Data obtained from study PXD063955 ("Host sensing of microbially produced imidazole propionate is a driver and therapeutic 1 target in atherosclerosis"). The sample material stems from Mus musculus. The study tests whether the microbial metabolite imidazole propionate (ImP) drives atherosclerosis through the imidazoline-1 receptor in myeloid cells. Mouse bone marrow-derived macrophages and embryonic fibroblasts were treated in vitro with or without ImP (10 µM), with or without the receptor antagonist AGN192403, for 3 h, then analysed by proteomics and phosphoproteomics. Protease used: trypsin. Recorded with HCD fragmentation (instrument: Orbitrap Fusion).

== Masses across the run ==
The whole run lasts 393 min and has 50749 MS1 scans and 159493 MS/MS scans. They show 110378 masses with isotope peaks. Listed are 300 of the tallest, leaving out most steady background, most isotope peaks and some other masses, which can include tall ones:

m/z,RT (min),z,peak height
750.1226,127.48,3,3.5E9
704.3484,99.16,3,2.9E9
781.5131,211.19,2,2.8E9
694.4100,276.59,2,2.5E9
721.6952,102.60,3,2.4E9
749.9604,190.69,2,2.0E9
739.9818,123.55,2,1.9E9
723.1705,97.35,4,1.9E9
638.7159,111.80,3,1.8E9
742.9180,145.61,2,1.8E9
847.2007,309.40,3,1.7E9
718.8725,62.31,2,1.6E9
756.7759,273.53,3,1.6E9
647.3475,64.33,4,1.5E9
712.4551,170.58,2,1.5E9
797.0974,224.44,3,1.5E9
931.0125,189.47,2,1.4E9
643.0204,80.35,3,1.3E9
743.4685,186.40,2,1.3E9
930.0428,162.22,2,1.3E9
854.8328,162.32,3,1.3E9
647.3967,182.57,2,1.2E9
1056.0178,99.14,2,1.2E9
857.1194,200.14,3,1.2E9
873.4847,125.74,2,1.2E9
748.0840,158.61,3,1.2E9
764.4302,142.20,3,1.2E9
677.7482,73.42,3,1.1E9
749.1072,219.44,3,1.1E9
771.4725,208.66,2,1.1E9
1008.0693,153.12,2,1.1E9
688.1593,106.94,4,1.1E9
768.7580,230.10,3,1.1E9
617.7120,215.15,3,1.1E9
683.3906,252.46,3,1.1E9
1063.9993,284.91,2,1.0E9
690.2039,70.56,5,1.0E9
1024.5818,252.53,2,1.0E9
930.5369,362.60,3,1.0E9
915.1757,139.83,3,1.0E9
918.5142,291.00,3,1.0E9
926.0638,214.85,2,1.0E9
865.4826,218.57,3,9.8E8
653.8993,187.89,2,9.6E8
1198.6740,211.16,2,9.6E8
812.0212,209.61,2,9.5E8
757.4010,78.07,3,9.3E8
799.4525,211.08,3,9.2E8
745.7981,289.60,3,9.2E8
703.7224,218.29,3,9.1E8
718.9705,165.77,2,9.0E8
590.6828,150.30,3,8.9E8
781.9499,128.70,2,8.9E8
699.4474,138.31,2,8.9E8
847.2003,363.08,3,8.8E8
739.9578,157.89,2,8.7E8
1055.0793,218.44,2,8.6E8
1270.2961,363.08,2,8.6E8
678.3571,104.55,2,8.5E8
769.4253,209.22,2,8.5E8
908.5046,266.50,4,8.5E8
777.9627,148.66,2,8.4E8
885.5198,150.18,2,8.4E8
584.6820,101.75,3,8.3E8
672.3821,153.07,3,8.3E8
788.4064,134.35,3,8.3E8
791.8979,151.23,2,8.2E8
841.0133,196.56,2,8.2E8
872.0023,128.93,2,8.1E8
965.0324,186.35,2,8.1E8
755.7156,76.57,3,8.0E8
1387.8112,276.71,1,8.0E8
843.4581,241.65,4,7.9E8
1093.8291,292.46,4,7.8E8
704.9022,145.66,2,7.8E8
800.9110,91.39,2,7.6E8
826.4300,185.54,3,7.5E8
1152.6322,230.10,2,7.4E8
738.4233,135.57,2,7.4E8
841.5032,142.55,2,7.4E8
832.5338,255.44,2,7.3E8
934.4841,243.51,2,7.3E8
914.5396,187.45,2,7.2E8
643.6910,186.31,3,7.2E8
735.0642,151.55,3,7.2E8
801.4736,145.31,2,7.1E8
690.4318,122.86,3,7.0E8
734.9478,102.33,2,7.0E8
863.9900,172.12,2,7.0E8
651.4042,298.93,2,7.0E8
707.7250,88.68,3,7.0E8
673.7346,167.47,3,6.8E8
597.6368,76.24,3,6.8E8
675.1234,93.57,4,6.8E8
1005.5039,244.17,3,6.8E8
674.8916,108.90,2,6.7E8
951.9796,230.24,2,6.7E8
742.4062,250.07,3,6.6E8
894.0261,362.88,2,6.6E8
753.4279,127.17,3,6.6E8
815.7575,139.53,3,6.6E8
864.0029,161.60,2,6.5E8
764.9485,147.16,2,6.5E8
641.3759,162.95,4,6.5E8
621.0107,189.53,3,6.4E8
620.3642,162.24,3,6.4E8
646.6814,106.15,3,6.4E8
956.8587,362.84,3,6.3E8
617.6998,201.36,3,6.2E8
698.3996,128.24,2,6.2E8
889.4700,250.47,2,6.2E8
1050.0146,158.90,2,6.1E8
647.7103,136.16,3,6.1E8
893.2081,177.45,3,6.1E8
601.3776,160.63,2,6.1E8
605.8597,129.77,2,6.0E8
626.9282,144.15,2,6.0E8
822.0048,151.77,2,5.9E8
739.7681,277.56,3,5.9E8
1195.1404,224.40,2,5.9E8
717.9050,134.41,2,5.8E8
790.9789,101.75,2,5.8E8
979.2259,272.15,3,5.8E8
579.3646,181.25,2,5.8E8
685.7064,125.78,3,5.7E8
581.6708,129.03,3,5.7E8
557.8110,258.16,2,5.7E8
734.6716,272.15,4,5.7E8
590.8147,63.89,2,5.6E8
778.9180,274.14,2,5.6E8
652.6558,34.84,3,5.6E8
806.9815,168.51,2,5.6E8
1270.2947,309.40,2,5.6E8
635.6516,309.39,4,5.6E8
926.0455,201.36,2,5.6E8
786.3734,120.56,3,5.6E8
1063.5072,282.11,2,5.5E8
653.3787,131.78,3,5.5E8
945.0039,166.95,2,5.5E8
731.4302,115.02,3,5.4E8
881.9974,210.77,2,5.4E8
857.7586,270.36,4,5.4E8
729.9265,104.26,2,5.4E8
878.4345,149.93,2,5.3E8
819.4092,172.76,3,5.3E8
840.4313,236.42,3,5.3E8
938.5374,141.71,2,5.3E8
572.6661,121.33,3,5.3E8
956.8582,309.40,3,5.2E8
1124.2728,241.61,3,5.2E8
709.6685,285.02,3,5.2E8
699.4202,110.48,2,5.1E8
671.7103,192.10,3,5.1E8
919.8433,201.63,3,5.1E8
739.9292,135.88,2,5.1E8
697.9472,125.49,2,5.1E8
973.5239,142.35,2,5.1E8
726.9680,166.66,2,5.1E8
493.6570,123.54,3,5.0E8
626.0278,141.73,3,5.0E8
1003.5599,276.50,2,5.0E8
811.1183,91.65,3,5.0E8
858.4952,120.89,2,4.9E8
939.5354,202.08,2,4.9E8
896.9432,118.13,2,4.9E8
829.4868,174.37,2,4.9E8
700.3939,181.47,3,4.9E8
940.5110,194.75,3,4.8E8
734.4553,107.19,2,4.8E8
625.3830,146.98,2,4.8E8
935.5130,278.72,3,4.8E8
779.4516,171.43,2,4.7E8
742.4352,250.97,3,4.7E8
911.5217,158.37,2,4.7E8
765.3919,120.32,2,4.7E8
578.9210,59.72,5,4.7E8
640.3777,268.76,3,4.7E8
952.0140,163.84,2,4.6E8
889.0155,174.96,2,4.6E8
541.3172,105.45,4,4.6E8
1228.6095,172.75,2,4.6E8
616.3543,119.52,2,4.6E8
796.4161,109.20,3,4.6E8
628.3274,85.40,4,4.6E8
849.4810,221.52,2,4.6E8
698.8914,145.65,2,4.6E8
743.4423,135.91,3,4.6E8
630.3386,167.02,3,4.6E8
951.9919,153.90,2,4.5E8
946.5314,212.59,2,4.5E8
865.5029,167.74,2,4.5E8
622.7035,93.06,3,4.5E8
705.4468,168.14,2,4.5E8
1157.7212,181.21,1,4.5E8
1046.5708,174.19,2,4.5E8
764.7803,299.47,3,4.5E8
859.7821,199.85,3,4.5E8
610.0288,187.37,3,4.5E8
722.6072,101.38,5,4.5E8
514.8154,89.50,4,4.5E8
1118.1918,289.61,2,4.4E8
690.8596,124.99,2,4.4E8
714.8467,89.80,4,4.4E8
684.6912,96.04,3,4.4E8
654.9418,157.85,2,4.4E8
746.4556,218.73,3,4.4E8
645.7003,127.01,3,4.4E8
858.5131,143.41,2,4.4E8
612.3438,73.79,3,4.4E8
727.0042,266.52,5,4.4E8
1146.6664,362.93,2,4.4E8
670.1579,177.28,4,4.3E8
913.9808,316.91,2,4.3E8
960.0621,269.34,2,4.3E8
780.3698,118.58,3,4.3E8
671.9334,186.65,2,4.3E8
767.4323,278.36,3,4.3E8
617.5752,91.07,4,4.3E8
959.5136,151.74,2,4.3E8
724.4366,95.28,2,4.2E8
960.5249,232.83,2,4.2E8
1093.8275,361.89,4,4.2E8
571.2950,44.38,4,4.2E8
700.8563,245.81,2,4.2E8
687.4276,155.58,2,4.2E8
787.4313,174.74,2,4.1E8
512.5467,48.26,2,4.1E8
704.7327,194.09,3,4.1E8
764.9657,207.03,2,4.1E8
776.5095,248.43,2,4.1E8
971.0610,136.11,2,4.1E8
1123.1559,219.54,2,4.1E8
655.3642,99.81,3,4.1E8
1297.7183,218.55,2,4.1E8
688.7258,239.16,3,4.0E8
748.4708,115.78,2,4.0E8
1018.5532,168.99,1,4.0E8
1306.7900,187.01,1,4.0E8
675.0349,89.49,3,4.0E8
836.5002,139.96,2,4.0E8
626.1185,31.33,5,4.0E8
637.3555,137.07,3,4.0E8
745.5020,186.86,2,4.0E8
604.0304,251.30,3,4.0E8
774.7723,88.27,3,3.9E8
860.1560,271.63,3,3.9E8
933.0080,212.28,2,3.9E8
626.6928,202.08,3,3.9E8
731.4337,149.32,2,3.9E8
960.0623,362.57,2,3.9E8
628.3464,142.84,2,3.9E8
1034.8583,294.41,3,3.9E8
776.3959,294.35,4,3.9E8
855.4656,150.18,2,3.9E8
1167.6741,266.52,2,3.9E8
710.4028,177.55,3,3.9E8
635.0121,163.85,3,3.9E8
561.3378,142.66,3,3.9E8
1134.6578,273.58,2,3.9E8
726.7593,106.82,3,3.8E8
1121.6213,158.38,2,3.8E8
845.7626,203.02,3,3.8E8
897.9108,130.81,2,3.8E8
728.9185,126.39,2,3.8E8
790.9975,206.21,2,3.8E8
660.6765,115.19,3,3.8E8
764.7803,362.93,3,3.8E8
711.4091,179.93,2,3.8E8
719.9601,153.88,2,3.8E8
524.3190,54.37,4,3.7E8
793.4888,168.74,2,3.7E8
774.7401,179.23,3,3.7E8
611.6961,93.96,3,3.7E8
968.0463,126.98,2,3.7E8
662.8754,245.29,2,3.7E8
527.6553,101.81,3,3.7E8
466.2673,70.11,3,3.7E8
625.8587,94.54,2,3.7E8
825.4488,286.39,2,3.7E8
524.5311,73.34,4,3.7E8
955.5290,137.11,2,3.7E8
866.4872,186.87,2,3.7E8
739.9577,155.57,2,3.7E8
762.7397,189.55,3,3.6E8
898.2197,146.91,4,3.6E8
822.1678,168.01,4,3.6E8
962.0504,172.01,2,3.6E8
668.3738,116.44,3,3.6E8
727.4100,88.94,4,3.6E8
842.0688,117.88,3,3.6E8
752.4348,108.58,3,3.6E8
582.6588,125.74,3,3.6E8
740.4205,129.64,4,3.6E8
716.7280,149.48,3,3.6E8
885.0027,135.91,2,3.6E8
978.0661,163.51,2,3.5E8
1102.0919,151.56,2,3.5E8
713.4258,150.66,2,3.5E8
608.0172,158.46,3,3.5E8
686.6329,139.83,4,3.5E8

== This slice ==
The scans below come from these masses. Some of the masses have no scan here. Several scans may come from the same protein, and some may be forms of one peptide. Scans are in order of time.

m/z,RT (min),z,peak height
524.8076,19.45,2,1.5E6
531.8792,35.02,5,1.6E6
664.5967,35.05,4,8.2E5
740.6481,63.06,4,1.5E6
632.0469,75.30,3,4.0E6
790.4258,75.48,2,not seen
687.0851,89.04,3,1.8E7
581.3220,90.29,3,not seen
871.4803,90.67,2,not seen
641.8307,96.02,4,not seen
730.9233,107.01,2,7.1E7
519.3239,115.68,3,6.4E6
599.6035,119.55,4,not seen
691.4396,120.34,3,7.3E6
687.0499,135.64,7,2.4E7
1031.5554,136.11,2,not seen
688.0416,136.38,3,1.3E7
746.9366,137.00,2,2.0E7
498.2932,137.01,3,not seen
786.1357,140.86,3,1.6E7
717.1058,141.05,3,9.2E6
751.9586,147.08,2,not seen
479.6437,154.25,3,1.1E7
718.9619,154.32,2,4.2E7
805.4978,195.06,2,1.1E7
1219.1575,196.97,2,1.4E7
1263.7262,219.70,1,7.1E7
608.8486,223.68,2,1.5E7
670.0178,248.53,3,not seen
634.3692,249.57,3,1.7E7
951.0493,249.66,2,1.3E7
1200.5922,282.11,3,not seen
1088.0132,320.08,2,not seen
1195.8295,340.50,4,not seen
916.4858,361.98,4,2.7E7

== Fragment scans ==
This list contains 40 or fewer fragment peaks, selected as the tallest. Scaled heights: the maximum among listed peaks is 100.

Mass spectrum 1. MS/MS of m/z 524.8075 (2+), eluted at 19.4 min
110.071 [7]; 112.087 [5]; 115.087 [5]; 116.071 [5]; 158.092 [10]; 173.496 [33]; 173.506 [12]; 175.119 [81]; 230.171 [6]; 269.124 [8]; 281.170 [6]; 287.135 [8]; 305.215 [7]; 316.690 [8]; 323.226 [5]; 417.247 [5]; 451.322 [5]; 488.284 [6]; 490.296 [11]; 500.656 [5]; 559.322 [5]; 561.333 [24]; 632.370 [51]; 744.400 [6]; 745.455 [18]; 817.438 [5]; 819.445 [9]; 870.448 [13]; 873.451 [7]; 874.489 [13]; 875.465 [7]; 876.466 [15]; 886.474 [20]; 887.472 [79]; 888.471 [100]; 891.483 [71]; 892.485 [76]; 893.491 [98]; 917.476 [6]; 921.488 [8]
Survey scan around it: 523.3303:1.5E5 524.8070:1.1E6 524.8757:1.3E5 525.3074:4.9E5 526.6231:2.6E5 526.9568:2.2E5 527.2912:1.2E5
ID: [TMTpro]-GQAALER
How sure: high, 98%
Close rivals: nothing close
Protein: Large ribosomal subunit protein uL13 (Rpl13a, P19253)
Peaks accounted for: Imm-R-NH3 112.087, y1-NH3 158.092, y1 175.119, y2-NH3 287.135, tag ion 305.215, y3 417.247, y4 488.284, b2 490.296, y5 559.322, b3 561.333, b4 632.370, b5 745.455, b6 874.489

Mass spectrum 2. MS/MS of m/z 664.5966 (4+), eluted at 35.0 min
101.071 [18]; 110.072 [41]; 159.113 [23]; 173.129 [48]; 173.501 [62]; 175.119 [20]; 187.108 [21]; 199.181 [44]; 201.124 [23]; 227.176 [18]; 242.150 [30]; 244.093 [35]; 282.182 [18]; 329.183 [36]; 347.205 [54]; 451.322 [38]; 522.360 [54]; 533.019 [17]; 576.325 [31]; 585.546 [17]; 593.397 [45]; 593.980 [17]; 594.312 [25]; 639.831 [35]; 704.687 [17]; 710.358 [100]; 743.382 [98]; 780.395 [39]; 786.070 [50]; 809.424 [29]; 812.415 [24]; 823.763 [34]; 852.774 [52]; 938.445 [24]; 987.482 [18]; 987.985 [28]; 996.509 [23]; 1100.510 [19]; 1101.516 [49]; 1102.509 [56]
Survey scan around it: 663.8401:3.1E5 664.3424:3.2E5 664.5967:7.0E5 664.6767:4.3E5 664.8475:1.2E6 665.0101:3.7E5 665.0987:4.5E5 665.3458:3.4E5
ID: VSLQVHPDRVEEDQK[TMTpro]EDATR
How sure: high, 99%
Close rivals: nothing close
Protein: DnaJ homolog subfamily C member 9 (Dnajc9, Q91WN1)
Peaks accounted for: Imm-Q 101.071, Imm-H 110.072, a2 159.113, int. SL-CO 173.129, y1 175.119, b2 187.108, int. SL 201.124, int. LQ 242.150, int. DQ 244.093, b3-H2O 282.182, int. SLQ 329.183, y3 347.205, y7++ 576.325, y12+++ 593.980, y12+++ isotope 594.312, y19++++ 639.831, y15+++ 710.358, y16+++ 743.382, y17+++ 786.070, y11++ 812.415, y18+++ 823.763, y19+++ 852.774, y14-NH3++ 987.985, y14++ 996.509

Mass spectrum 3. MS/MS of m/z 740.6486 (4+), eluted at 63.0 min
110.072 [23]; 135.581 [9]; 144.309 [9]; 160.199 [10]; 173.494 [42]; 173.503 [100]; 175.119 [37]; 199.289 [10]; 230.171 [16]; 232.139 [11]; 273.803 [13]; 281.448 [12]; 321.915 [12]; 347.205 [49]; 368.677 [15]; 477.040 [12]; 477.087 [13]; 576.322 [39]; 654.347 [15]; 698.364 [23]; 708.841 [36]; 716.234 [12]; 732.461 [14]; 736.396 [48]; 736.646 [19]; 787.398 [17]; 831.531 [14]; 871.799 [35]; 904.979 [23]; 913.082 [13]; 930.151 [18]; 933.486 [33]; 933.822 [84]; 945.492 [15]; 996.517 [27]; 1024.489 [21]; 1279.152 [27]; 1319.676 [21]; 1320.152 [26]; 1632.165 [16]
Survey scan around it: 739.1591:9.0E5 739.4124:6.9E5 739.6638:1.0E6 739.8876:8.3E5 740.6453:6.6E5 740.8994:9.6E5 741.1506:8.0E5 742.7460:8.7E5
Compared with scan 2, the neutral mass is about 304.21 Da heavier. Shared peaks include scan 2's y1, y3, y7++ and y14++.
ID: [TMTpro]-VSLQVHPDRVEEDQK[TMTpro]EDATR
How sure: fairly high, 90%
Close rivals: nothing close
Protein: DnaJ homolog subfamily C member 9 (Dnajc9, Q91WN1)
Peaks accounted for: Imm-H 110.072, y1 175.119, y3 347.205, y7++ 576.322, y9++ 698.364, b4 732.461, prec-NH3++++ 736.396, prec-NH3++++ isotope 736.646, b5 831.531, b17+++ 871.799, b13++ 904.979, y14++ 996.517

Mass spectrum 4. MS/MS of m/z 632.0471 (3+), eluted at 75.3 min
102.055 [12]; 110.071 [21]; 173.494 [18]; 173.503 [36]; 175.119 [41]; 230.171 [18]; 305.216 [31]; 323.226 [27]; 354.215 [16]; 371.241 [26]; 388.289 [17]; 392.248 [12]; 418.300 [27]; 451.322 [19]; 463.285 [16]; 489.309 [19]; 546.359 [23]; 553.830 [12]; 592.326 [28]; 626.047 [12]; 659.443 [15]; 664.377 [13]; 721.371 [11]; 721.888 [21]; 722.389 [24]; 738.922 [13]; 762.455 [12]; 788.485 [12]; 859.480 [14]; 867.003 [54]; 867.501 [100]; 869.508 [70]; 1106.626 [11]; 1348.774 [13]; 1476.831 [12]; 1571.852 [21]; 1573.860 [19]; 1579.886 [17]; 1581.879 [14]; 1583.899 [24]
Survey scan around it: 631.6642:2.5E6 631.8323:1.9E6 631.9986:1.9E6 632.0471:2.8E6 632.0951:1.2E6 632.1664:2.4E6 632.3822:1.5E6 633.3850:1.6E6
ID: [TMTpro]-LQIEESSK[TMTpro]PVR
How sure: high, 99%
Close rivals: nothing close
Protein: General transcription factor IIF subunit 2 (Gtf2f2, Q8R0A0)
Peaks accounted for: Imm-E 102.055, y1 175.119, tag ion 305.216, y3-NH3 354.215, y3 371.241, b1 418.300, y6++ 489.309, b2 546.359, y7++ 553.830, prec-H2O+++ 626.047, b3 659.443, y10++ 738.922, b8++ 762.455, b4 788.485, y9 1348.774, y10 1476.831

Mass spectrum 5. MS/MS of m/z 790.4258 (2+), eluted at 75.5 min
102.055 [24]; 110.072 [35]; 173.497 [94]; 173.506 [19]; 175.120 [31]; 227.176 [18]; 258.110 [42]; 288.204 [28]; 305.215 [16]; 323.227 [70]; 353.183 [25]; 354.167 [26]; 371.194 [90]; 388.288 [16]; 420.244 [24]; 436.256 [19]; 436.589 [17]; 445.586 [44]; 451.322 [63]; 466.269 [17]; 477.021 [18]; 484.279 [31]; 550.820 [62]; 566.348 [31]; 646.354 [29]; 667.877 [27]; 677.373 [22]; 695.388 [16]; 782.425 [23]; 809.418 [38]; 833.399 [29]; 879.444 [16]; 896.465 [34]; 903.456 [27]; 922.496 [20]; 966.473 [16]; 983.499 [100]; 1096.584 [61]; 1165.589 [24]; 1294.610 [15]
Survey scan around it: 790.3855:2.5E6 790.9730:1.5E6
ID: QELILSNSEDK[TMTpro]
How sure: high, 99%
Close rivals: nothing close
Protein: Coatomer subunit alpha (Copa, Q8CIE6)
Peaks accounted for: Imm-E 102.055, int. LI 227.176, b2 258.110, tag ion 305.215, b3-H2O 353.183, b3-NH3 354.167, b3 371.194, y1 451.322, b4-H2O 466.269, b4 484.279, y2 566.348, y3 695.388, y4 782.425, y5-NH3 879.444, y5 896.465, y6-NH3 966.473, y6 983.499, y7 1096.584

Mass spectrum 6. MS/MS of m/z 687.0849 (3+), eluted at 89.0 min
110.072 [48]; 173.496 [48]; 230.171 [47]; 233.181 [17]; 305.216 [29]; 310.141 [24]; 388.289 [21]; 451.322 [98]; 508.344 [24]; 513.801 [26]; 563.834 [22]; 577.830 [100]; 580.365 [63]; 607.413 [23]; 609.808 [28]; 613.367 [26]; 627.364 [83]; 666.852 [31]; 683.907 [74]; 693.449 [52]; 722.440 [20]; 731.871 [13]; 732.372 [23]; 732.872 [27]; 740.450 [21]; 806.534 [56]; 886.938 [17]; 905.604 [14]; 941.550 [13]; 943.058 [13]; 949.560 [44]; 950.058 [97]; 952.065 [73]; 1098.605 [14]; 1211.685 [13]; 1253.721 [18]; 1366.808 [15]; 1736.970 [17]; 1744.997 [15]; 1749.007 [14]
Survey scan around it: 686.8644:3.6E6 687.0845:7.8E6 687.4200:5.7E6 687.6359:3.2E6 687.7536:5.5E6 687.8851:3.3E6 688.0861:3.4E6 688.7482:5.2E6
ID: [TMTpro]-K[TMTpro]C[Carbamidomethyl]EQVLIEK[TMTpro]
How sure: high, 99%
Close rivals: nothing close
Protein: Cullin-1 (Cul1, Q9WTX6)
Peaks accounted for: tag ion 305.216, y1 451.322, b3++ 513.801, b4++ 577.830, y2 580.365, b5++ 627.364, b6++ 683.907, y3 693.449, b7++ 740.450, y4 806.534, y5 905.604, b5 1253.721, b6 1366.808

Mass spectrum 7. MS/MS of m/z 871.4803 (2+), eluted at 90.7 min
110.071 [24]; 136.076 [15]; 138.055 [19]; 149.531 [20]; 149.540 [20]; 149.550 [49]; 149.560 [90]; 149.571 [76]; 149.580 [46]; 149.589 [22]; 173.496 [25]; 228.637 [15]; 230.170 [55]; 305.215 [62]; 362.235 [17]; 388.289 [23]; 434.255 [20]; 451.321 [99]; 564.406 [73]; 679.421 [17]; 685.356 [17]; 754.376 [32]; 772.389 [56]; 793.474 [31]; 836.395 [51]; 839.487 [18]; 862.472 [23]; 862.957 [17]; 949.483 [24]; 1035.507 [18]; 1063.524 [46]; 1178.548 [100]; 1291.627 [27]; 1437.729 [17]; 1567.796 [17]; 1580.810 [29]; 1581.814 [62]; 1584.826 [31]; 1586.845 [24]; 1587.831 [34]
ID: [TMTpro]-GSEEELNDIK[TMTpro]
How sure: high, 99%
Close rivals: nothing close
Protein: DnaJ homolog subfamily C member 9 (Dnajc9, Q91WN1)
Peaks accounted for: tag ion 305.215, b1 362.235, y1 451.321, y2 564.406, y4 793.474, b5 836.395, prec-H2O++ 862.472, prec-NH3++ 862.957, b6 949.483, b7 1063.524, b8 1178.548, b9 1291.627

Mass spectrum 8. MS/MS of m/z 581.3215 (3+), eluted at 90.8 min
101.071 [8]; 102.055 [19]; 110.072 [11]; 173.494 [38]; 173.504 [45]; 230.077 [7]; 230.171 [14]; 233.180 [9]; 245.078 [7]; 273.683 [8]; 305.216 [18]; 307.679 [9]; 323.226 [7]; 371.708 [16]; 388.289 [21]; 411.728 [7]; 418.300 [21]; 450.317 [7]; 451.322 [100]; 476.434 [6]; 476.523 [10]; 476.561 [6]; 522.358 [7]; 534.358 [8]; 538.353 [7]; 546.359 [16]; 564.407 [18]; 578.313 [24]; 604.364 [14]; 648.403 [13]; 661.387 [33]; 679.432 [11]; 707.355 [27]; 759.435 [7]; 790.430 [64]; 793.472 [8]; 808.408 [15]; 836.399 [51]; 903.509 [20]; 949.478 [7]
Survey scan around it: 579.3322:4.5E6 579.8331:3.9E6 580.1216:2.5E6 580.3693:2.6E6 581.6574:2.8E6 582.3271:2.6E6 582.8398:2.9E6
The same neutral mass as scan 7, in a different charge state and at about the same time. The peaks in common include scan 7's b5, b6, y1, y2 and y4.
ID: [TMTpro]-GSEEELNDIK[TMTpro]
How sure: high, 99%
Close rivals: nothing close
Protein: DnaJ homolog subfamily C member 9 (Dnajc9, Q91WN1)
Peaks accounted for: Imm-E 102.055, tag ion 305.216, y1 451.322, y2 564.407, b3 578.313, y3 679.432, b4 707.355, y4 793.472, a5 808.408, b5 836.399, b6 949.478

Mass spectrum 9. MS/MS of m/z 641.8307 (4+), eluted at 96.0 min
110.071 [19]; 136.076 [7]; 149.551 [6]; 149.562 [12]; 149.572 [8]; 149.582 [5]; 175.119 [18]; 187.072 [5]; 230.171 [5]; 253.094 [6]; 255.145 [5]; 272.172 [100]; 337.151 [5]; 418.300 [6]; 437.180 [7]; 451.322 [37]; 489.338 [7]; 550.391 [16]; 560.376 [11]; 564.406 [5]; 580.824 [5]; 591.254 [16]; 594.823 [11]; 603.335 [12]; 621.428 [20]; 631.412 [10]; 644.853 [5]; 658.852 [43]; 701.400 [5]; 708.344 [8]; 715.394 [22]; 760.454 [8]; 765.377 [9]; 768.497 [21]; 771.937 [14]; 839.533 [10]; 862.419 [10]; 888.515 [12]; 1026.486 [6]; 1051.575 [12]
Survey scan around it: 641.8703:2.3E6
ID: [TMTpro]-LAAAEQYHQILC[Carbamidomethyl]PGPSHDPR
How sure: high, 99%
Close rivals: nothing close
Protein: Protein-lysine N-trimethyltransferase SMYD5 (Smyd5, Q3TYX3)
Peaks accounted for: Imm-H 110.071, Imm-Y 136.076, y1 175.119, int. HD 253.094, y2-NH3 255.145, y2 272.172, b1 418.300, int. PSHD 437.180, b2 489.338, b3 560.376, int. PGPSHD 591.254, b8++ 594.823, b4 631.412, b9++ 658.852, y6 708.344, b10++ 715.394, b5 760.454, b11++ 771.937, y8 862.419, b6 888.515, b7 1051.575

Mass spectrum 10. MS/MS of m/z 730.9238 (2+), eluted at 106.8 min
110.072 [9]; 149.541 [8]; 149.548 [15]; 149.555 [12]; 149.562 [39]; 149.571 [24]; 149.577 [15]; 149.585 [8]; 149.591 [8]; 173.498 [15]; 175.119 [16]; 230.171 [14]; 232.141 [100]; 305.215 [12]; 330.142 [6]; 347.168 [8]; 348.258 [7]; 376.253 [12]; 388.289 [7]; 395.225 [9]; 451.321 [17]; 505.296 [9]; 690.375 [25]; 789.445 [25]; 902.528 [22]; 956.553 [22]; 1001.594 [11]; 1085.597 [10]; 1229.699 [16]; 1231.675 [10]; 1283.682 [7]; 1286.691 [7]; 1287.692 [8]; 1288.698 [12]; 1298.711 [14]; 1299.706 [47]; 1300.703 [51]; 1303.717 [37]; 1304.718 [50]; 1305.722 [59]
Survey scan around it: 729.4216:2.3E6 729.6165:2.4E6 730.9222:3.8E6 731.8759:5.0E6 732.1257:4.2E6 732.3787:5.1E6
ID: [TMTpro]-AEGQVLVLDGR
How sure: high, 99%
Close rivals: nothing close
Protein: Large ribosomal subunit protein uL13 (Rpl13a, P19253)
Peaks accounted for: y1 175.119, y2 232.141, tag ion 305.215, y3-NH3 330.142, y3 347.168, a1 348.258, b1 376.253, b2 505.296, b4 690.375, b5 789.445, b6 902.528, y9 956.553, b7 1001.594, y10 1085.597, b9 1229.699

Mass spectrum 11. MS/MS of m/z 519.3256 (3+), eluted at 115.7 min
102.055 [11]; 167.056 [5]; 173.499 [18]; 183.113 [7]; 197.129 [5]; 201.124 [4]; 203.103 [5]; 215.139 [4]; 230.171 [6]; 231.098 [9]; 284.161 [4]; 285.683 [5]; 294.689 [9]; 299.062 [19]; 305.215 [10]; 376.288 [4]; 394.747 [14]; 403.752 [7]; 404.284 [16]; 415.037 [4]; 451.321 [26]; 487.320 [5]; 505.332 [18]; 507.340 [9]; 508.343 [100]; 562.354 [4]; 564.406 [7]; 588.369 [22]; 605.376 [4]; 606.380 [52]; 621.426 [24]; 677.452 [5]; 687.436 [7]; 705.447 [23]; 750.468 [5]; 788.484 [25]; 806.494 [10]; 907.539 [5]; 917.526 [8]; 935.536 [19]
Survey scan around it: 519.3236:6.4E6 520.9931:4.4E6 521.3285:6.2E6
ID: [TMTpro]-VTTVTEIGK[TMTpro]
How sure: high, 99%
Close rivals: nothing close
Protein: Coatomer subunit alpha (Copa, Q8CIE6)
Peaks accounted for: Imm-E 102.055, int. TV-H2O 183.113, int. TV 201.124, int. TT 203.103, int. TE 231.098, tag ion 305.215, a1 376.288, b1 404.284, y1 451.321, b2-H2O 487.320, b2 505.332, y2 508.343, b3-H2O 588.369, b3 606.380, y3 621.426, a4 677.452, b4-H2O 687.436, b4 705.447, y4 750.468, b5-H2O 788.484, b5 806.494, a6 907.539, b6-H2O 917.526, b6 935.536

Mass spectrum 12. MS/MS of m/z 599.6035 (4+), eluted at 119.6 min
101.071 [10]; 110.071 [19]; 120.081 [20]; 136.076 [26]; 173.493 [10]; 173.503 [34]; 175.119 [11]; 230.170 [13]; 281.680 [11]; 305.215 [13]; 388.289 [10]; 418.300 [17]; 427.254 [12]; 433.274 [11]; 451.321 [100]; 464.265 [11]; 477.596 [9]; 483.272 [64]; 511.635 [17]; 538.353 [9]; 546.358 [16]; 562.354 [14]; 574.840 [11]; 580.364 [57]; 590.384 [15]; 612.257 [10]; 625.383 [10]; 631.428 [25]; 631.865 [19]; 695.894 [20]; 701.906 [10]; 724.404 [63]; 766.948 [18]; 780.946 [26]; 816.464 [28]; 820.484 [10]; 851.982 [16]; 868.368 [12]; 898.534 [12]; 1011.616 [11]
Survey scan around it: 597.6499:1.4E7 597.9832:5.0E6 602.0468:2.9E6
ID: [TMTpro]-LLETHIHNQGLAAIEK[TMTpro]
How sure: high, 99%
Close rivals: nothing close
Protein: Cullin-1 (Cul1, Q9WTX6)
Peaks accounted for: Imm-Q 101.071, Imm-H 110.071, y2-H2O++ 281.680, tag ion 305.215, b1 418.300, y1 451.321, b9+++ 464.265, b10+++ 483.272, y2-H2O 562.354, b7++ 574.840, y2 580.364, b8++ 631.865, b9++ 695.894, b10++ 724.404, b11++ 780.946, b12++ 816.464, b13++ 851.982, b5 898.534, b6 1011.616

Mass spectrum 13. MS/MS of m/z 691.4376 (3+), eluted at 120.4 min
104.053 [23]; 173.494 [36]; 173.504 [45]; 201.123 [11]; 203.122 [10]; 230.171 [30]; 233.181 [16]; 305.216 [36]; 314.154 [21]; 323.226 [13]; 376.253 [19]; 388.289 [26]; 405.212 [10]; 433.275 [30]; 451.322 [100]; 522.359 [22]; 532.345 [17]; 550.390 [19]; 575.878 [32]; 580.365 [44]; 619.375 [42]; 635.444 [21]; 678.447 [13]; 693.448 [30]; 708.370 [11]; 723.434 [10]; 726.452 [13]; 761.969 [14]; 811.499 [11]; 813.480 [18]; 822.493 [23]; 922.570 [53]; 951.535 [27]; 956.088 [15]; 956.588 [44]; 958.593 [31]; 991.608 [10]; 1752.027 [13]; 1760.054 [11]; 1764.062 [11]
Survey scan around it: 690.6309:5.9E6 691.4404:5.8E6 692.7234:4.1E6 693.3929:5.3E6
ID: [TMTpro]-AGVSVK[TMTpro]PFQVK[TMTpro]
How sure: high, 99%
Close rivals: nothing close
Protein: DNA topoisomerase 2-beta (Top2b, Q64511)
Peaks accounted for: tag ion 305.216, b1 376.253, b2 433.275, y1 451.322, b3 532.345, y2 550.390, b6++ 575.878, b4 619.375, y3 678.447, b9++ 761.969, b10++ 811.499, y5 922.570

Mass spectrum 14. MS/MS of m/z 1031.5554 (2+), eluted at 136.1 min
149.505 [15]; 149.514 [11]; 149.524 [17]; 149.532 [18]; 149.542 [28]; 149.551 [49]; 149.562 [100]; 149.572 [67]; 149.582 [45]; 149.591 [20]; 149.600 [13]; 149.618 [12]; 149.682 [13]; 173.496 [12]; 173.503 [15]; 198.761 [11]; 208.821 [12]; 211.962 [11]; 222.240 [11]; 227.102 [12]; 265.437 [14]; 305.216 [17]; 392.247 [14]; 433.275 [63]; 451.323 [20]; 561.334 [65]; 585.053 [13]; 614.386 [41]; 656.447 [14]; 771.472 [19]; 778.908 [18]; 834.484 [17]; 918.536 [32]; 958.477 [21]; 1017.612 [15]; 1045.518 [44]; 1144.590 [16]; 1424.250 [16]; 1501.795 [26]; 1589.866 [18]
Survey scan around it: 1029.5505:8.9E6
ID: [TMTpro]-QQPLFVSGGDDYK[TMTpro]
How sure: high, 99%
Close rivals: nothing close
Protein: Coatomer subunit alpha (Copa, Q8CIE6)
Peaks accounted for: tag ion 305.216, b1 433.275, y1 451.323, b2 561.334, y2 614.386, b4 771.472, b5 918.536, y6 958.477, b6 1017.612, y7 1045.518, y8 1144.590, y11 1501.795

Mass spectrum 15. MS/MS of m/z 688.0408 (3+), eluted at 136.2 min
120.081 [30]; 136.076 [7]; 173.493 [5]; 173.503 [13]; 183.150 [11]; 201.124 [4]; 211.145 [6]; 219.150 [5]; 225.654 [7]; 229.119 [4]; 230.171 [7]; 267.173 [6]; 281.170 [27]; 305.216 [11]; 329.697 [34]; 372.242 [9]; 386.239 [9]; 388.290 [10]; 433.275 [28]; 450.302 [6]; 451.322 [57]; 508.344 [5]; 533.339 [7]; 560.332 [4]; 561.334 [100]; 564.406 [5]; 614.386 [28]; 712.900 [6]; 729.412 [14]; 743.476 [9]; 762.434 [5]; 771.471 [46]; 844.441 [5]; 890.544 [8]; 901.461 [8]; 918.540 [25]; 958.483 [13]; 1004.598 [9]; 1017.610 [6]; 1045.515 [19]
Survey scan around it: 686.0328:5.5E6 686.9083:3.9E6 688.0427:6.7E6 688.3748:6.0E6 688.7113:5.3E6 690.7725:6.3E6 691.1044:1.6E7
Same neutral mass as scan 14, in a different charge state and at about the same time. Shared peaks include scan 14's b2, b4, b5, b6, y1, y2, y6 and y7.
ID: [TMTpro]-QQPLFVSGGDDYK[TMTpro]
How sure: high, 99%
Close rivals: nothing close
Protein: Coatomer subunit alpha (Copa, Q8CIE6)
Peaks accounted for: Imm-F 120.081, Imm-Y 136.076, int. PL-CO 183.150, int. PL 211.145, tag ion 305.216, b1 433.275, y1 451.322, a2 533.339, b2 561.334, y2 614.386, y3 729.412, a4 743.476, b4 771.471, y4 844.441, a5 890.544, y5 901.461, b5 918.540, y6 958.483, b6 1017.610, y7 1045.515

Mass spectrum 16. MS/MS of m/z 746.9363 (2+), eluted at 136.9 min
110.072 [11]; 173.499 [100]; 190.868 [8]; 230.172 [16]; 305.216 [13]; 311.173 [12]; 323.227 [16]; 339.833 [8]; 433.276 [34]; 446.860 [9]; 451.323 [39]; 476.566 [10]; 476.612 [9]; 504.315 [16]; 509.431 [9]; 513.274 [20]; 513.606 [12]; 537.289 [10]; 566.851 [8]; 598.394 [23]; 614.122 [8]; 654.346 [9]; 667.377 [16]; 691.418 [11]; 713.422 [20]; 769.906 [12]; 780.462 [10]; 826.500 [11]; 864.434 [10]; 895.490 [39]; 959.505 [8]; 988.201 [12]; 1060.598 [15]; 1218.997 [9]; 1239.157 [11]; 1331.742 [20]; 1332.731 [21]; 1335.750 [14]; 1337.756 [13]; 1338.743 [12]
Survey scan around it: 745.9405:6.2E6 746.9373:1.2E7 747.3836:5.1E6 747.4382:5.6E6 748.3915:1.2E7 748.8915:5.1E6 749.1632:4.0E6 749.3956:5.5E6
ID: [TMTpro]-QAYLDFK[TMTpro]
How sure: high, 99%
Close rivals: nothing close
Protein: DnaJ homolog subfamily C member 9 (Dnajc9, Q91WN1)
Peaks accounted for: tag ion 305.216, b1 433.276, y1 451.323, b2 504.315, y2 598.394, b3 667.377, y3 713.422, b4 780.462, y4 826.500, b5 895.490, y6 1060.598

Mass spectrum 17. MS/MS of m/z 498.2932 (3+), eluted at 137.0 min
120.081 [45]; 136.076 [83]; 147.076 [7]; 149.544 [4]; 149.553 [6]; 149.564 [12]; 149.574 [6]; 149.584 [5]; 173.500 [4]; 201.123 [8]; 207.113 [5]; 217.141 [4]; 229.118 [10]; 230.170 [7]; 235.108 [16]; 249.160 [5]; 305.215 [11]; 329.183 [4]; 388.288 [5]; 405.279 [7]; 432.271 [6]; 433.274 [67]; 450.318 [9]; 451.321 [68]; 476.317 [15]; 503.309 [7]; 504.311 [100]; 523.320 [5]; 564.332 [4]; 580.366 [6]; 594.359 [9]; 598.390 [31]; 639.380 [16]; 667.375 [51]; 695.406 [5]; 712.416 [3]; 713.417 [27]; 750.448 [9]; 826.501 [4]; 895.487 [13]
The same neutral mass as scan 16, at another charge and at about the same time. The peaks in common include that scan's b1, b2, b3, b5, y1, y2, y3 and y4.
ID: [TMTpro]-QAYLDFK[TMTpro]
How sure: high, 99%
Close rivals: nothing close
Protein: DnaJ homolog subfamily C member 9 (Dnajc9, Q91WN1)
Peaks accounted for: Imm-F 120.081, Imm-Y 136.076, int. LD-CO 201.123, int. AY-CO 207.113, int. LD 229.118, int. AY 235.108, tag ion 305.215, a1 405.279, b1 433.274, y1 451.321, a2 476.317, b2 504.311, y2 598.390, a3 639.380, b3 667.375, y3-H2O 695.406, y3 713.417, y4 826.501, b5 895.487

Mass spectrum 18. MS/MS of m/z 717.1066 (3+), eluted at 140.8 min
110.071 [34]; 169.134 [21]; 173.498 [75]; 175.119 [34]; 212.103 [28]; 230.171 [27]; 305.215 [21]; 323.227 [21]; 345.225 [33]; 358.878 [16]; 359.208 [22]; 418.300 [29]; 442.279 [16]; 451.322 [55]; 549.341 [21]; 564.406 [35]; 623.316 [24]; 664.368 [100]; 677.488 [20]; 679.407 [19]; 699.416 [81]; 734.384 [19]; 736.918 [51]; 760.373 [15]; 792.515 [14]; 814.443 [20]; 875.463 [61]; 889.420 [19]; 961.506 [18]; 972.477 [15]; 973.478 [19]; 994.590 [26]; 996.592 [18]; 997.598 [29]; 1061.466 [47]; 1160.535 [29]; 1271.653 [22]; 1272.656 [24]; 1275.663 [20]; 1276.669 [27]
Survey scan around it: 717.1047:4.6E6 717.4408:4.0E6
ID: [TMTpro]-K[TMTpro]YETVQDILK[TMTpro]
How sure: fairly high, 90%
Close rivals: nothing close
Protein: DNA topoisomerase 2-beta (Top2b, Q64511)
Peaks accounted for: tag ion 305.215, b2-NH3++ 442.279, y1 451.322, y2 564.406, y3 677.488, b6++ 679.407, b7++ 736.918, y4 792.515

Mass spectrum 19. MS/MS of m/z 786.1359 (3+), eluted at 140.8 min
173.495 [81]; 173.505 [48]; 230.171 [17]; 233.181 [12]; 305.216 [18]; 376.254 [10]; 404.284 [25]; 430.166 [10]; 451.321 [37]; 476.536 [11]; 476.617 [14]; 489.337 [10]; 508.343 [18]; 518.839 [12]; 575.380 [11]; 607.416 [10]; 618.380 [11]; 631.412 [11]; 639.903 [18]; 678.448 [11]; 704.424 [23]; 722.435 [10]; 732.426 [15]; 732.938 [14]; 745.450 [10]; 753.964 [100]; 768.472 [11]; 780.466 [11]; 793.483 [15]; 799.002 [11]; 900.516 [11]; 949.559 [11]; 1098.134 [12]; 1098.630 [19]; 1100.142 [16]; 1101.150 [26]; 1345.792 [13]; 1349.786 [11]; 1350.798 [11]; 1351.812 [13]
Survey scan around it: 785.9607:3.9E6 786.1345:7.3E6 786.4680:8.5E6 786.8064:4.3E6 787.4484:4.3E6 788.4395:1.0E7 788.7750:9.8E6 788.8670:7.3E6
ID: [TMTpro]-K[TMTpro]ELGLEEGVDNLK[TMTpro]
How sure: high, 99%
Close rivals: nothing close
Protein: DnaJ homolog subfamily C member 9 (Dnajc9, Q91WN1)
Peaks accounted for: tag ion 305.216, y1 451.321, b4++ 518.839, b5++ 575.380, b6++ 639.903, y3 678.448, b7++ 704.424, b8++ 732.938, prec-NH3+++ 780.466, y4 793.483, y6 949.559

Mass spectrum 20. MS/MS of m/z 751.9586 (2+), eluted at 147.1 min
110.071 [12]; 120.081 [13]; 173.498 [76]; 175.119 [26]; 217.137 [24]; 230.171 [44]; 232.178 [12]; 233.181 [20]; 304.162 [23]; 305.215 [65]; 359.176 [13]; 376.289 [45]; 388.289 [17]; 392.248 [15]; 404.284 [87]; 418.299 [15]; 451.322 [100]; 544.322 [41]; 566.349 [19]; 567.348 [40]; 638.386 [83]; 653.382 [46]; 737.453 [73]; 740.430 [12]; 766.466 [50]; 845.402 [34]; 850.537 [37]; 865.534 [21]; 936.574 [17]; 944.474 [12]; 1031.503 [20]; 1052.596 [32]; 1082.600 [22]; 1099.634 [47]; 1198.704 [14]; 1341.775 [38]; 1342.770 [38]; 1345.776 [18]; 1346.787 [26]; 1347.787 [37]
ID: [TMTpro]-VYAVLSDK[TMTpro]
How sure: high, 99%
Close rivals: nothing close
Protein: DnaJ homolog subfamily C member 9 (Dnajc9, Q91WN1)
Peaks accounted for: tag ion 305.215, a1 376.289, b1 404.284, y1 451.322, y2 566.349, b2 567.348, b3 638.386, y3 653.382, b4 737.453, y4 766.466, b5 850.537, y5 865.534, y6 936.574, b7 1052.596, y7-NH3 1082.600, y7 1099.634

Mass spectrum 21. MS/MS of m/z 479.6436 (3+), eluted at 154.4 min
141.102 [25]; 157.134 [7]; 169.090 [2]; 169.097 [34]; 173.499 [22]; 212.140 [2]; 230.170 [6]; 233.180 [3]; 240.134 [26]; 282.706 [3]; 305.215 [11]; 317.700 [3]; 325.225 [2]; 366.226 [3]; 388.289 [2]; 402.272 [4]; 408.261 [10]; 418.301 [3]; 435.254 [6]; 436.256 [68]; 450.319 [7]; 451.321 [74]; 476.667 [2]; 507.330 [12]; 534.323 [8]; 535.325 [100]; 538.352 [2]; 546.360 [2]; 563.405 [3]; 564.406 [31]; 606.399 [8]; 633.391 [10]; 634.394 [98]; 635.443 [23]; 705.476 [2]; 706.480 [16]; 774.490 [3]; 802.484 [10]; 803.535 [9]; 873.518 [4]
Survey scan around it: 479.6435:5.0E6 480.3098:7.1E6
ID: [TMTpro]-MVVPAALK[TMTpro]
How sure: high, 99%
Close rivals: nothing close
Protein: Large ribosomal subunit protein uL13 (Rpl13a, P19253)
Peaks accounted for: int. PA-CO 141.102, int. PA 169.097, int. PAA 240.134, y2++ 282.706, tag ion 305.215, y5++ 402.272, a1 408.261, b1 436.256, y1 451.321, a2 507.330, b2 535.325, y2 564.406, a3 606.399, b3 634.394, y3 635.443, y4 706.480, a5 774.490, b5 802.484, y5 803.535, b6 873.518

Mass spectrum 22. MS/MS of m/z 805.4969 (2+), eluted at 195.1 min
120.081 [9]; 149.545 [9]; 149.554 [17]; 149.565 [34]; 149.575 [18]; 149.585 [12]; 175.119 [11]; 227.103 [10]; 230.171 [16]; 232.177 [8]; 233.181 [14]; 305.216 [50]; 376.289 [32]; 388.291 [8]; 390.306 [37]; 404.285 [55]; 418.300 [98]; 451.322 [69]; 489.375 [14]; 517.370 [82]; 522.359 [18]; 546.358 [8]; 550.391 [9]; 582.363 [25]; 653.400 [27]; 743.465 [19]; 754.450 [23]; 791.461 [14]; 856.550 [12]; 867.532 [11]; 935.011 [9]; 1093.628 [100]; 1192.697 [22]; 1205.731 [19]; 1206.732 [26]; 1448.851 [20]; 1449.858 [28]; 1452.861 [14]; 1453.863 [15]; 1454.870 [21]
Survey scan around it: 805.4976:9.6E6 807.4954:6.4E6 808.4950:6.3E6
ID: [TMTpro]-IVPEITAMK[TMTpro]
How sure: high, 99%
Close rivals: nothing close
Protein: DNA topoisomerase 2-beta (Top2b, Q64511)
Peaks accounted for: int. PE 227.103, tag ion 305.216, a1 390.306, b1 418.300, y1 451.322, a2 489.375, b2 517.370, y2 582.363, y3 653.400, b4 743.465, y4 754.450, b5 856.550, y5 867.532, y7 1093.628, y8 1192.697

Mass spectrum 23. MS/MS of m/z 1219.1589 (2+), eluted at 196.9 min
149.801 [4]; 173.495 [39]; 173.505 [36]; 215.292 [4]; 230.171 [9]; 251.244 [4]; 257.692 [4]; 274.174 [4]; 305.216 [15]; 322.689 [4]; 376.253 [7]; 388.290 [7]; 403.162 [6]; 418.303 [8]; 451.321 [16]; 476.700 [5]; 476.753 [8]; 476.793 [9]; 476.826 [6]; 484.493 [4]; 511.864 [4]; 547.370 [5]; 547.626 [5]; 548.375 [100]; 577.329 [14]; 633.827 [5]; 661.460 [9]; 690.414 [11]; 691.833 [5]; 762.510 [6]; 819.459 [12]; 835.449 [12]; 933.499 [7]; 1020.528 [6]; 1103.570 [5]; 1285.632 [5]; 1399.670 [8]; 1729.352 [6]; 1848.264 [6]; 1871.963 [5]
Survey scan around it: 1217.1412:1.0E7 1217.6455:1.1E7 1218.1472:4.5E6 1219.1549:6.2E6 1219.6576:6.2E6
ID: [TMTpro]-ASNLENSTYDLYTIPK[TMTpro]
How sure: high, 99%
Close rivals: nothing close
Protein: Coatomer subunit alpha (Copa, Q8CIE6)
Peaks accounted for: tag ion 305.216, b1 376.253, y1 451.321, y2 548.375, b3 577.329, y3 661.460, b4 690.414, y4 762.510, b5 819.459, b6 933.499, b7 1020.528, b8-H2O 1103.570, b10 1399.670

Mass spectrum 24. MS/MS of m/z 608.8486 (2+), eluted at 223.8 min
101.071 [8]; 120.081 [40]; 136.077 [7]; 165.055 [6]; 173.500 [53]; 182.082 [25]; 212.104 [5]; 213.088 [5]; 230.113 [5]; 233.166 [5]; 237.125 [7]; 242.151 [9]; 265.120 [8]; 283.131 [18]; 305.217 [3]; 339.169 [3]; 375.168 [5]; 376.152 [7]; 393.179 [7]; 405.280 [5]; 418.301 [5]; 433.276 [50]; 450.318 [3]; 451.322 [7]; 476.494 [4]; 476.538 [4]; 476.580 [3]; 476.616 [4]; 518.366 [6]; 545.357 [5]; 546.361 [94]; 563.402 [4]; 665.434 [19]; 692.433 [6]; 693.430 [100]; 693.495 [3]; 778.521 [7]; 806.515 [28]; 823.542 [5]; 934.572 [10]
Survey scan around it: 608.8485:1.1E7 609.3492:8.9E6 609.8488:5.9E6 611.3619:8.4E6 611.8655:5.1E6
ID: [TMTpro]-QLFLQTY
How sure: high, 99%
Close rivals: nothing close
Protein: Coatomer subunit alpha (Copa, Q8CIE6)
Peaks accounted for: Imm-Q 101.071, Imm-F 120.081, Imm-Y 136.077, y1 182.082, int. QT-H2O 212.104, int. QT 230.113, int. LQ 242.151, y2-H2O 265.120, y2 283.131, tag ion 305.217, y3-H2O 393.179, a1 405.280, b1 433.276, a2 518.366, b2 546.361, a3 665.434, b3 693.430, a4 778.521, b4 806.515, b5 934.572

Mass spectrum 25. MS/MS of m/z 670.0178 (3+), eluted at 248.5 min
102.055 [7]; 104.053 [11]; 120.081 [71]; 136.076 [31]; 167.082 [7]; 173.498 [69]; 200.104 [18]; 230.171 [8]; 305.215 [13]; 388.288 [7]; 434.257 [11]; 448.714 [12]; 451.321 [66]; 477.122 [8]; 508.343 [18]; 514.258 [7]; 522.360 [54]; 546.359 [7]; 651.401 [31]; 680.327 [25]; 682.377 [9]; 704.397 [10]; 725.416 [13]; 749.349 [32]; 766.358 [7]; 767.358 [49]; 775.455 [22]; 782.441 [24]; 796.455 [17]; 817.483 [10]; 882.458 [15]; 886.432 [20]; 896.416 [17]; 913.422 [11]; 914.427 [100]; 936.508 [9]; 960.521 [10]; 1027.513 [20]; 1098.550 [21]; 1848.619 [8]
ID: [TMTpro]-EMDSFLAQMEAK[TMTpro]
How sure: high, 99%
Close rivals: nothing close
Protein: DnaJ homolog subfamily C member 9 (Dnajc9, Q91WN1)
Peaks accounted for: Imm-E 102.055, Imm-M 104.053, Imm-F 120.081, int. AQ 200.104, tag ion 305.215, b1 434.257, y1 451.321, y2 522.360, y3 651.401, b3 680.327, b4-H2O 749.349, b4 767.358, y4 782.441, a5 886.432, b5-H2O 896.416, b5 914.427, b6 1027.513, b7 1098.550

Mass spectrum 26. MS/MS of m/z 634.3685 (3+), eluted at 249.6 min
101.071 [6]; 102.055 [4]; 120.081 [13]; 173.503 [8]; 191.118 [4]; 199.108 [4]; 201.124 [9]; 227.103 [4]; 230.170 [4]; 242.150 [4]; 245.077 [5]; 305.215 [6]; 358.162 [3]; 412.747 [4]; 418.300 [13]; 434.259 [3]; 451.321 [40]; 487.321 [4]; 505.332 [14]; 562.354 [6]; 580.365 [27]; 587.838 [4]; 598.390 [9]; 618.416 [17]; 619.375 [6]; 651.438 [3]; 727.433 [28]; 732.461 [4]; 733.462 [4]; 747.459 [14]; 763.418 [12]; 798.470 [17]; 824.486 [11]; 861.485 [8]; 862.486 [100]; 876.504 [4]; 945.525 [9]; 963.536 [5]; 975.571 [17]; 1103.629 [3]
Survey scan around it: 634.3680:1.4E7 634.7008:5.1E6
ID: [TMTpro]-ISLEDIQAFEK[TMTpro]
How sure: high, 99%
Close rivals: nothing close
Protein: DnaJ homolog subfamily C member 9 (Dnajc9, Q91WN1)
Peaks accounted for: Imm-Q 101.071, Imm-E 102.055, Imm-F 120.081, int. SL 201.124, int. IQ 242.150, int. ED 245.077, tag ion 305.215, int. LED 358.162, b1 418.300, y1 451.321, b2-H2O 487.321, b2 505.332, y2-H2O 562.354, y2 580.365, b3 618.416, y3 727.433, b4 747.459, y4 798.470, b5 862.486, b6 975.571, b7 1103.629

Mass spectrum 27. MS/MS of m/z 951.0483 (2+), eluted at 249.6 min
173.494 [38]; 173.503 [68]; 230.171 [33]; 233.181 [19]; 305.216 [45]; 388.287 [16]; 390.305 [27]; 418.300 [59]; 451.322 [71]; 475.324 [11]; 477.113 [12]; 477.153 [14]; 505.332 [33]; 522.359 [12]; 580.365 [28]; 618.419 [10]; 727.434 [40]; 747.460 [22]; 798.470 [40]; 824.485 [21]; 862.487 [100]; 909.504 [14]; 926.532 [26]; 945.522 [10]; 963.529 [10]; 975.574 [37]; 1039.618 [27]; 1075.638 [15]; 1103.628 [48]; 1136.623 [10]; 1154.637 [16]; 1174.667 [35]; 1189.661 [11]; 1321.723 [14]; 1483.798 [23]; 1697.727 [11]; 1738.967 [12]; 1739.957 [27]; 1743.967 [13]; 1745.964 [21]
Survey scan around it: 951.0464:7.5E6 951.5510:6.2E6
The same neutral mass as scan 26, at another charge and at about the same time. The peaks in common include scan 26's b4, b5, b6, b7, y1, y2, y3 and y4.
ID: [TMTpro]-ISLEDIQAFEK[TMTpro]
How sure: high, 99%
Close rivals: nothing close
Protein: DnaJ homolog subfamily C member 9 (Dnajc9, Q91WN1)
Peaks accounted for: tag ion 305.216, a1 390.305, b1 418.300, y1 451.322, b2 505.332, y2 580.365, b3 618.419, y3 727.434, b4 747.460, y4 798.470, b5 862.487, y5-NH3 909.504, y5 926.532, b6 975.574, y6 1039.618, a7 1075.638, b7 1103.628, y7-H2O 1136.623, y7 1154.637, b8 1174.667, y10 1483.798

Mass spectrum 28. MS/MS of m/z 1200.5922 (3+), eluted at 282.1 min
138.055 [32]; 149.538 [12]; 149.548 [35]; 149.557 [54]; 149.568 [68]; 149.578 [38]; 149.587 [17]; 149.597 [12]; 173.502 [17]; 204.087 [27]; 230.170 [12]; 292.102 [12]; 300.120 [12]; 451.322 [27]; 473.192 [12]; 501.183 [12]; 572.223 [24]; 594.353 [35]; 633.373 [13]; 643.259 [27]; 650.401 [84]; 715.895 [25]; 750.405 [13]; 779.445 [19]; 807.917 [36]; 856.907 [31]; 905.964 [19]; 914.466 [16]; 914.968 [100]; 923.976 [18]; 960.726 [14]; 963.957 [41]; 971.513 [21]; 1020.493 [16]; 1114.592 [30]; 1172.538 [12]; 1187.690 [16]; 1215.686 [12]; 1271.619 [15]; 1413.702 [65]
ID: [TMTpro]-K[TMTpro]TSFDQDS[Phospho]DVDIFPSDFTSEPPALPR
How sure: fairly high, 90%
Close rivals: nothing close
Protein: DNA topoisomerase 2-beta (Top2b, Q64511)
Peaks accounted for: int. PSD 300.120, b5++ 594.353, y6-NH3 633.373, y6 650.401, b7++ 715.895, b8-H3PO4++ 750.405, y7 779.445, b9-H3PO4++ 807.917, b9++ 856.907, b11-H3PO4++ 914.968, b11++ 963.957, b12-H3PO4++ 971.513, b12++ 1020.493, y10 1114.592, b5 1187.690, y13 1413.702

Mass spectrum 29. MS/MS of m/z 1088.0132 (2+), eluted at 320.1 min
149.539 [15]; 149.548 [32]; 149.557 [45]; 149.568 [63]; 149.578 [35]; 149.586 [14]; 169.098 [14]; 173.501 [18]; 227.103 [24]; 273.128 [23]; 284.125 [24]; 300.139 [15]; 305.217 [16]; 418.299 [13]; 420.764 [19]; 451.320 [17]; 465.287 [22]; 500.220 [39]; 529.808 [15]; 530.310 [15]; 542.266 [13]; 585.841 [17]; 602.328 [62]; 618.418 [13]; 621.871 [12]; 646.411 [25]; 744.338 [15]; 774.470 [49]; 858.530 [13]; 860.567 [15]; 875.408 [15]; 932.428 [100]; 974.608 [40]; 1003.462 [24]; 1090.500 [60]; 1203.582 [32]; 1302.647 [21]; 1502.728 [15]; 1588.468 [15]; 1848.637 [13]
ID: [Acetyl]-MVTPAMAEVLSAGPESVAGC[Carbamidomethyl]R
How sure: high, 99%
Close rivals: nothing close
Protein: Exosome complex component RRP40 (Exosc3, A0A1S6GWI6)
Peaks accounted for: b2 273.128, int. GPE 284.125, int. PAM 300.139, int. PAMAE 500.220, b5 542.266, b7 744.338, y8 875.408, y9 932.428, y10 1003.462, y11 1090.500, y12 1203.582, y13 1302.647, y15 1502.728

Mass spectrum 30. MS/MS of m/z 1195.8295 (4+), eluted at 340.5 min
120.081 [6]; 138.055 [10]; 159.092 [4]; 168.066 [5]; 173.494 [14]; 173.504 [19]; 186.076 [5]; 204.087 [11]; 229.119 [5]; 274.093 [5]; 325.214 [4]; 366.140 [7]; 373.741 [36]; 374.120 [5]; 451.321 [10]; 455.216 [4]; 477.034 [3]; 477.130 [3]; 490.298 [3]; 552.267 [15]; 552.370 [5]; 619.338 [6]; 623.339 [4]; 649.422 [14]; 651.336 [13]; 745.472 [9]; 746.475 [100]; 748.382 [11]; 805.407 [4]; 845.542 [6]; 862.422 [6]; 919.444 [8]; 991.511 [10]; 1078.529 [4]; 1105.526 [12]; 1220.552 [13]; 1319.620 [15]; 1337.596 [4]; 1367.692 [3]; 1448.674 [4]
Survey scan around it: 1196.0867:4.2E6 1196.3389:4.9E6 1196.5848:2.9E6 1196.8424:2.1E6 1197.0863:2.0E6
ID: [TMTpro]-GQEEGGGWDVEEDLELPPELDVPSGVSGSAEDGFFVPPTK[TMTpro]
How sure: fairly high, 90%
Close rivals: nothing close
Protein: Coatomer subunit alpha (Copa, Q8CIE6)
Peaks accounted for: Imm-F 120.081, Imm-W 159.092, int. VE 229.119, y3++ 325.214, y4++ 373.741, int. EED 374.120, y1 451.321, int. PELD 455.216, b2 490.298, int. PPELD 552.267, y2 552.370, b3 619.338, y3 649.422, int. PPELDV 651.336, y4 746.475, b4 748.382, b5 805.407, y5 845.542, b6 862.422, b7 919.444, b8 1105.526, b9 1220.552, b10 1319.620, b11 1448.674

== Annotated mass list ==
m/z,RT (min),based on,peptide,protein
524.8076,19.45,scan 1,[TMTpro]-GQAALER,Rpl13a
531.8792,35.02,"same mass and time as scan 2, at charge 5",VSLQVHPDRVEEDQK[TMTpro]EDATR,Dnajc9
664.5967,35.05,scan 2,VSLQVHPDRVEEDQK[TMTpro]EDATR,Dnajc9
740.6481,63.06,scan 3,[TMTpro]-VSLQVHPDRVEEDQK[TMTpro]EDATR,Dnajc9
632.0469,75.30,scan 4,[TMTpro]-LQIEESSK[TMTpro]PVR,Gtf2f2
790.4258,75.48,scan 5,QELILSNSEDK[TMTpro],Copa
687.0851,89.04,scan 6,[TMTpro]-K[TMTpro]C[Carbamidomethyl]EQVLIEK[TMTpro],Cul1
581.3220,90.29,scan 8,[TMTpro]-GSEEELNDIK[TMTpro],Dnajc9
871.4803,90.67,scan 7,[TMTpro]-GSEEELNDIK[TMTpro],Dnajc9
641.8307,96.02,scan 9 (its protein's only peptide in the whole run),[TMTpro]-LAAAEQYHQILC[Carbamidomethyl]PGPSHDPR,Smyd5 (rests on one peptide)
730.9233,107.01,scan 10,[TMTpro]-AEGQVLVLDGR,Rpl13a
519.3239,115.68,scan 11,[TMTpro]-VTTVTEIGK[TMTpro],Copa
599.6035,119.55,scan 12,[TMTpro]-LLETHIHNQGLAAIEK[TMTpro],Cul1
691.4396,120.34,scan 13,[TMTpro]-AGVSVK[TMTpro]PFQVK[TMTpro],Top2b
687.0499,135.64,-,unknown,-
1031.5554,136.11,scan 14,[TMTpro]-QQPLFVSGGDDYK[TMTpro],Copa
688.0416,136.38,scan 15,[TMTpro]-QQPLFVSGGDDYK[TMTpro],Copa
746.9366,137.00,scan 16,[TMTpro]-QAYLDFK[TMTpro],Dnajc9
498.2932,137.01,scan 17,[TMTpro]-QAYLDFK[TMTpro],Dnajc9
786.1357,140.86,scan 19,[TMTpro]-K[TMTpro]ELGLEEGVDNLK[TMTpro],Dnajc9
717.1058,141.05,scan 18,[TMTpro]-K[TMTpro]YETVQDILK[TMTpro],Top2b
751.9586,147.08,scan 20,[TMTpro]-VYAVLSDK[TMTpro],Dnajc9
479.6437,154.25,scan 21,[TMTpro]-MVVPAALK[TMTpro],Rpl13a
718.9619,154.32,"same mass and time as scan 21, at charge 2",[TMTpro]-MVVPAALK[TMTpro],Rpl13a
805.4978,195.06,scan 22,[TMTpro]-IVPEITAMK[TMTpro],Top2b
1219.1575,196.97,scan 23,[TMTpro]-ASNLENSTYDLYTIPK[TMTpro],Copa
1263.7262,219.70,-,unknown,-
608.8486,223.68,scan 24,[TMTpro]-QLFLQTY,Copa
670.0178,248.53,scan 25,[TMTpro]-EMDSFLAQMEAK[TMTpro],Dnajc9
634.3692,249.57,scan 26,[TMTpro]-ISLEDIQAFEK[TMTpro],Dnajc9
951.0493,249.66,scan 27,[TMTpro]-ISLEDIQAFEK[TMTpro],Dnajc9
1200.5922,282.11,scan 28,[TMTpro]-K[TMTpro]TSFDQDS[Phospho]DVDIFPSDFTSEPPALPR,Top2b
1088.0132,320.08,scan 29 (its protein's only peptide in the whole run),[Acetyl]-MVTPAMAEVLSAGPESVAGC[Carbamidomethyl]R,Exosc3 (rests on one peptide)
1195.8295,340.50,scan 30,[TMTpro]-GQEEGGGWDVEEDLELPPELDVPSGVSGSAEDGFFVPPTK[TMTpro],Copa
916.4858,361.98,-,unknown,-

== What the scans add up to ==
- Scans 1, 10 and 21: 3 peptides of Large ribosomal subunit protein uL13 (Rpl13a, P19253). These scans cover residues 2-12, 95-101 and 118-125 of its 203 residues.
- Scans 2, 3, 7, 8, 16, 17, 19, 20, 25, 26 and 27: 7 peptides of DnaJ homolog subfamily C member 9 (Dnajc9, Q91WN1). These scans cover residues 38-57, 65-72, 108-118, 122-138, 205-217 and 230-241 of its 259 residues.
- Scans 5, 11, 14, 15, 23, 24 and 30: 6 peptides of Coatomer subunit alpha (Copa, Q8CIE6). These scans cover residues 62-74, 261-271, 383-398, 873-912, 957-963 and 1203-1211 of its 1224 residues.
- Scans 6 and 12: 2 peptides of Cullin-1 (Cul1, Q9WTX6). These scans cover residues 290-298 and 339-354 of its 776 residues.
- Scans 13, 18, 22 and 28: 4 peptides of DNA topoisomerase 2-beta (Top2b, Q64511). These scans cover residues 356-366, 1020-1029, 1230-1238 and 1561-1586 of its 1612 residues.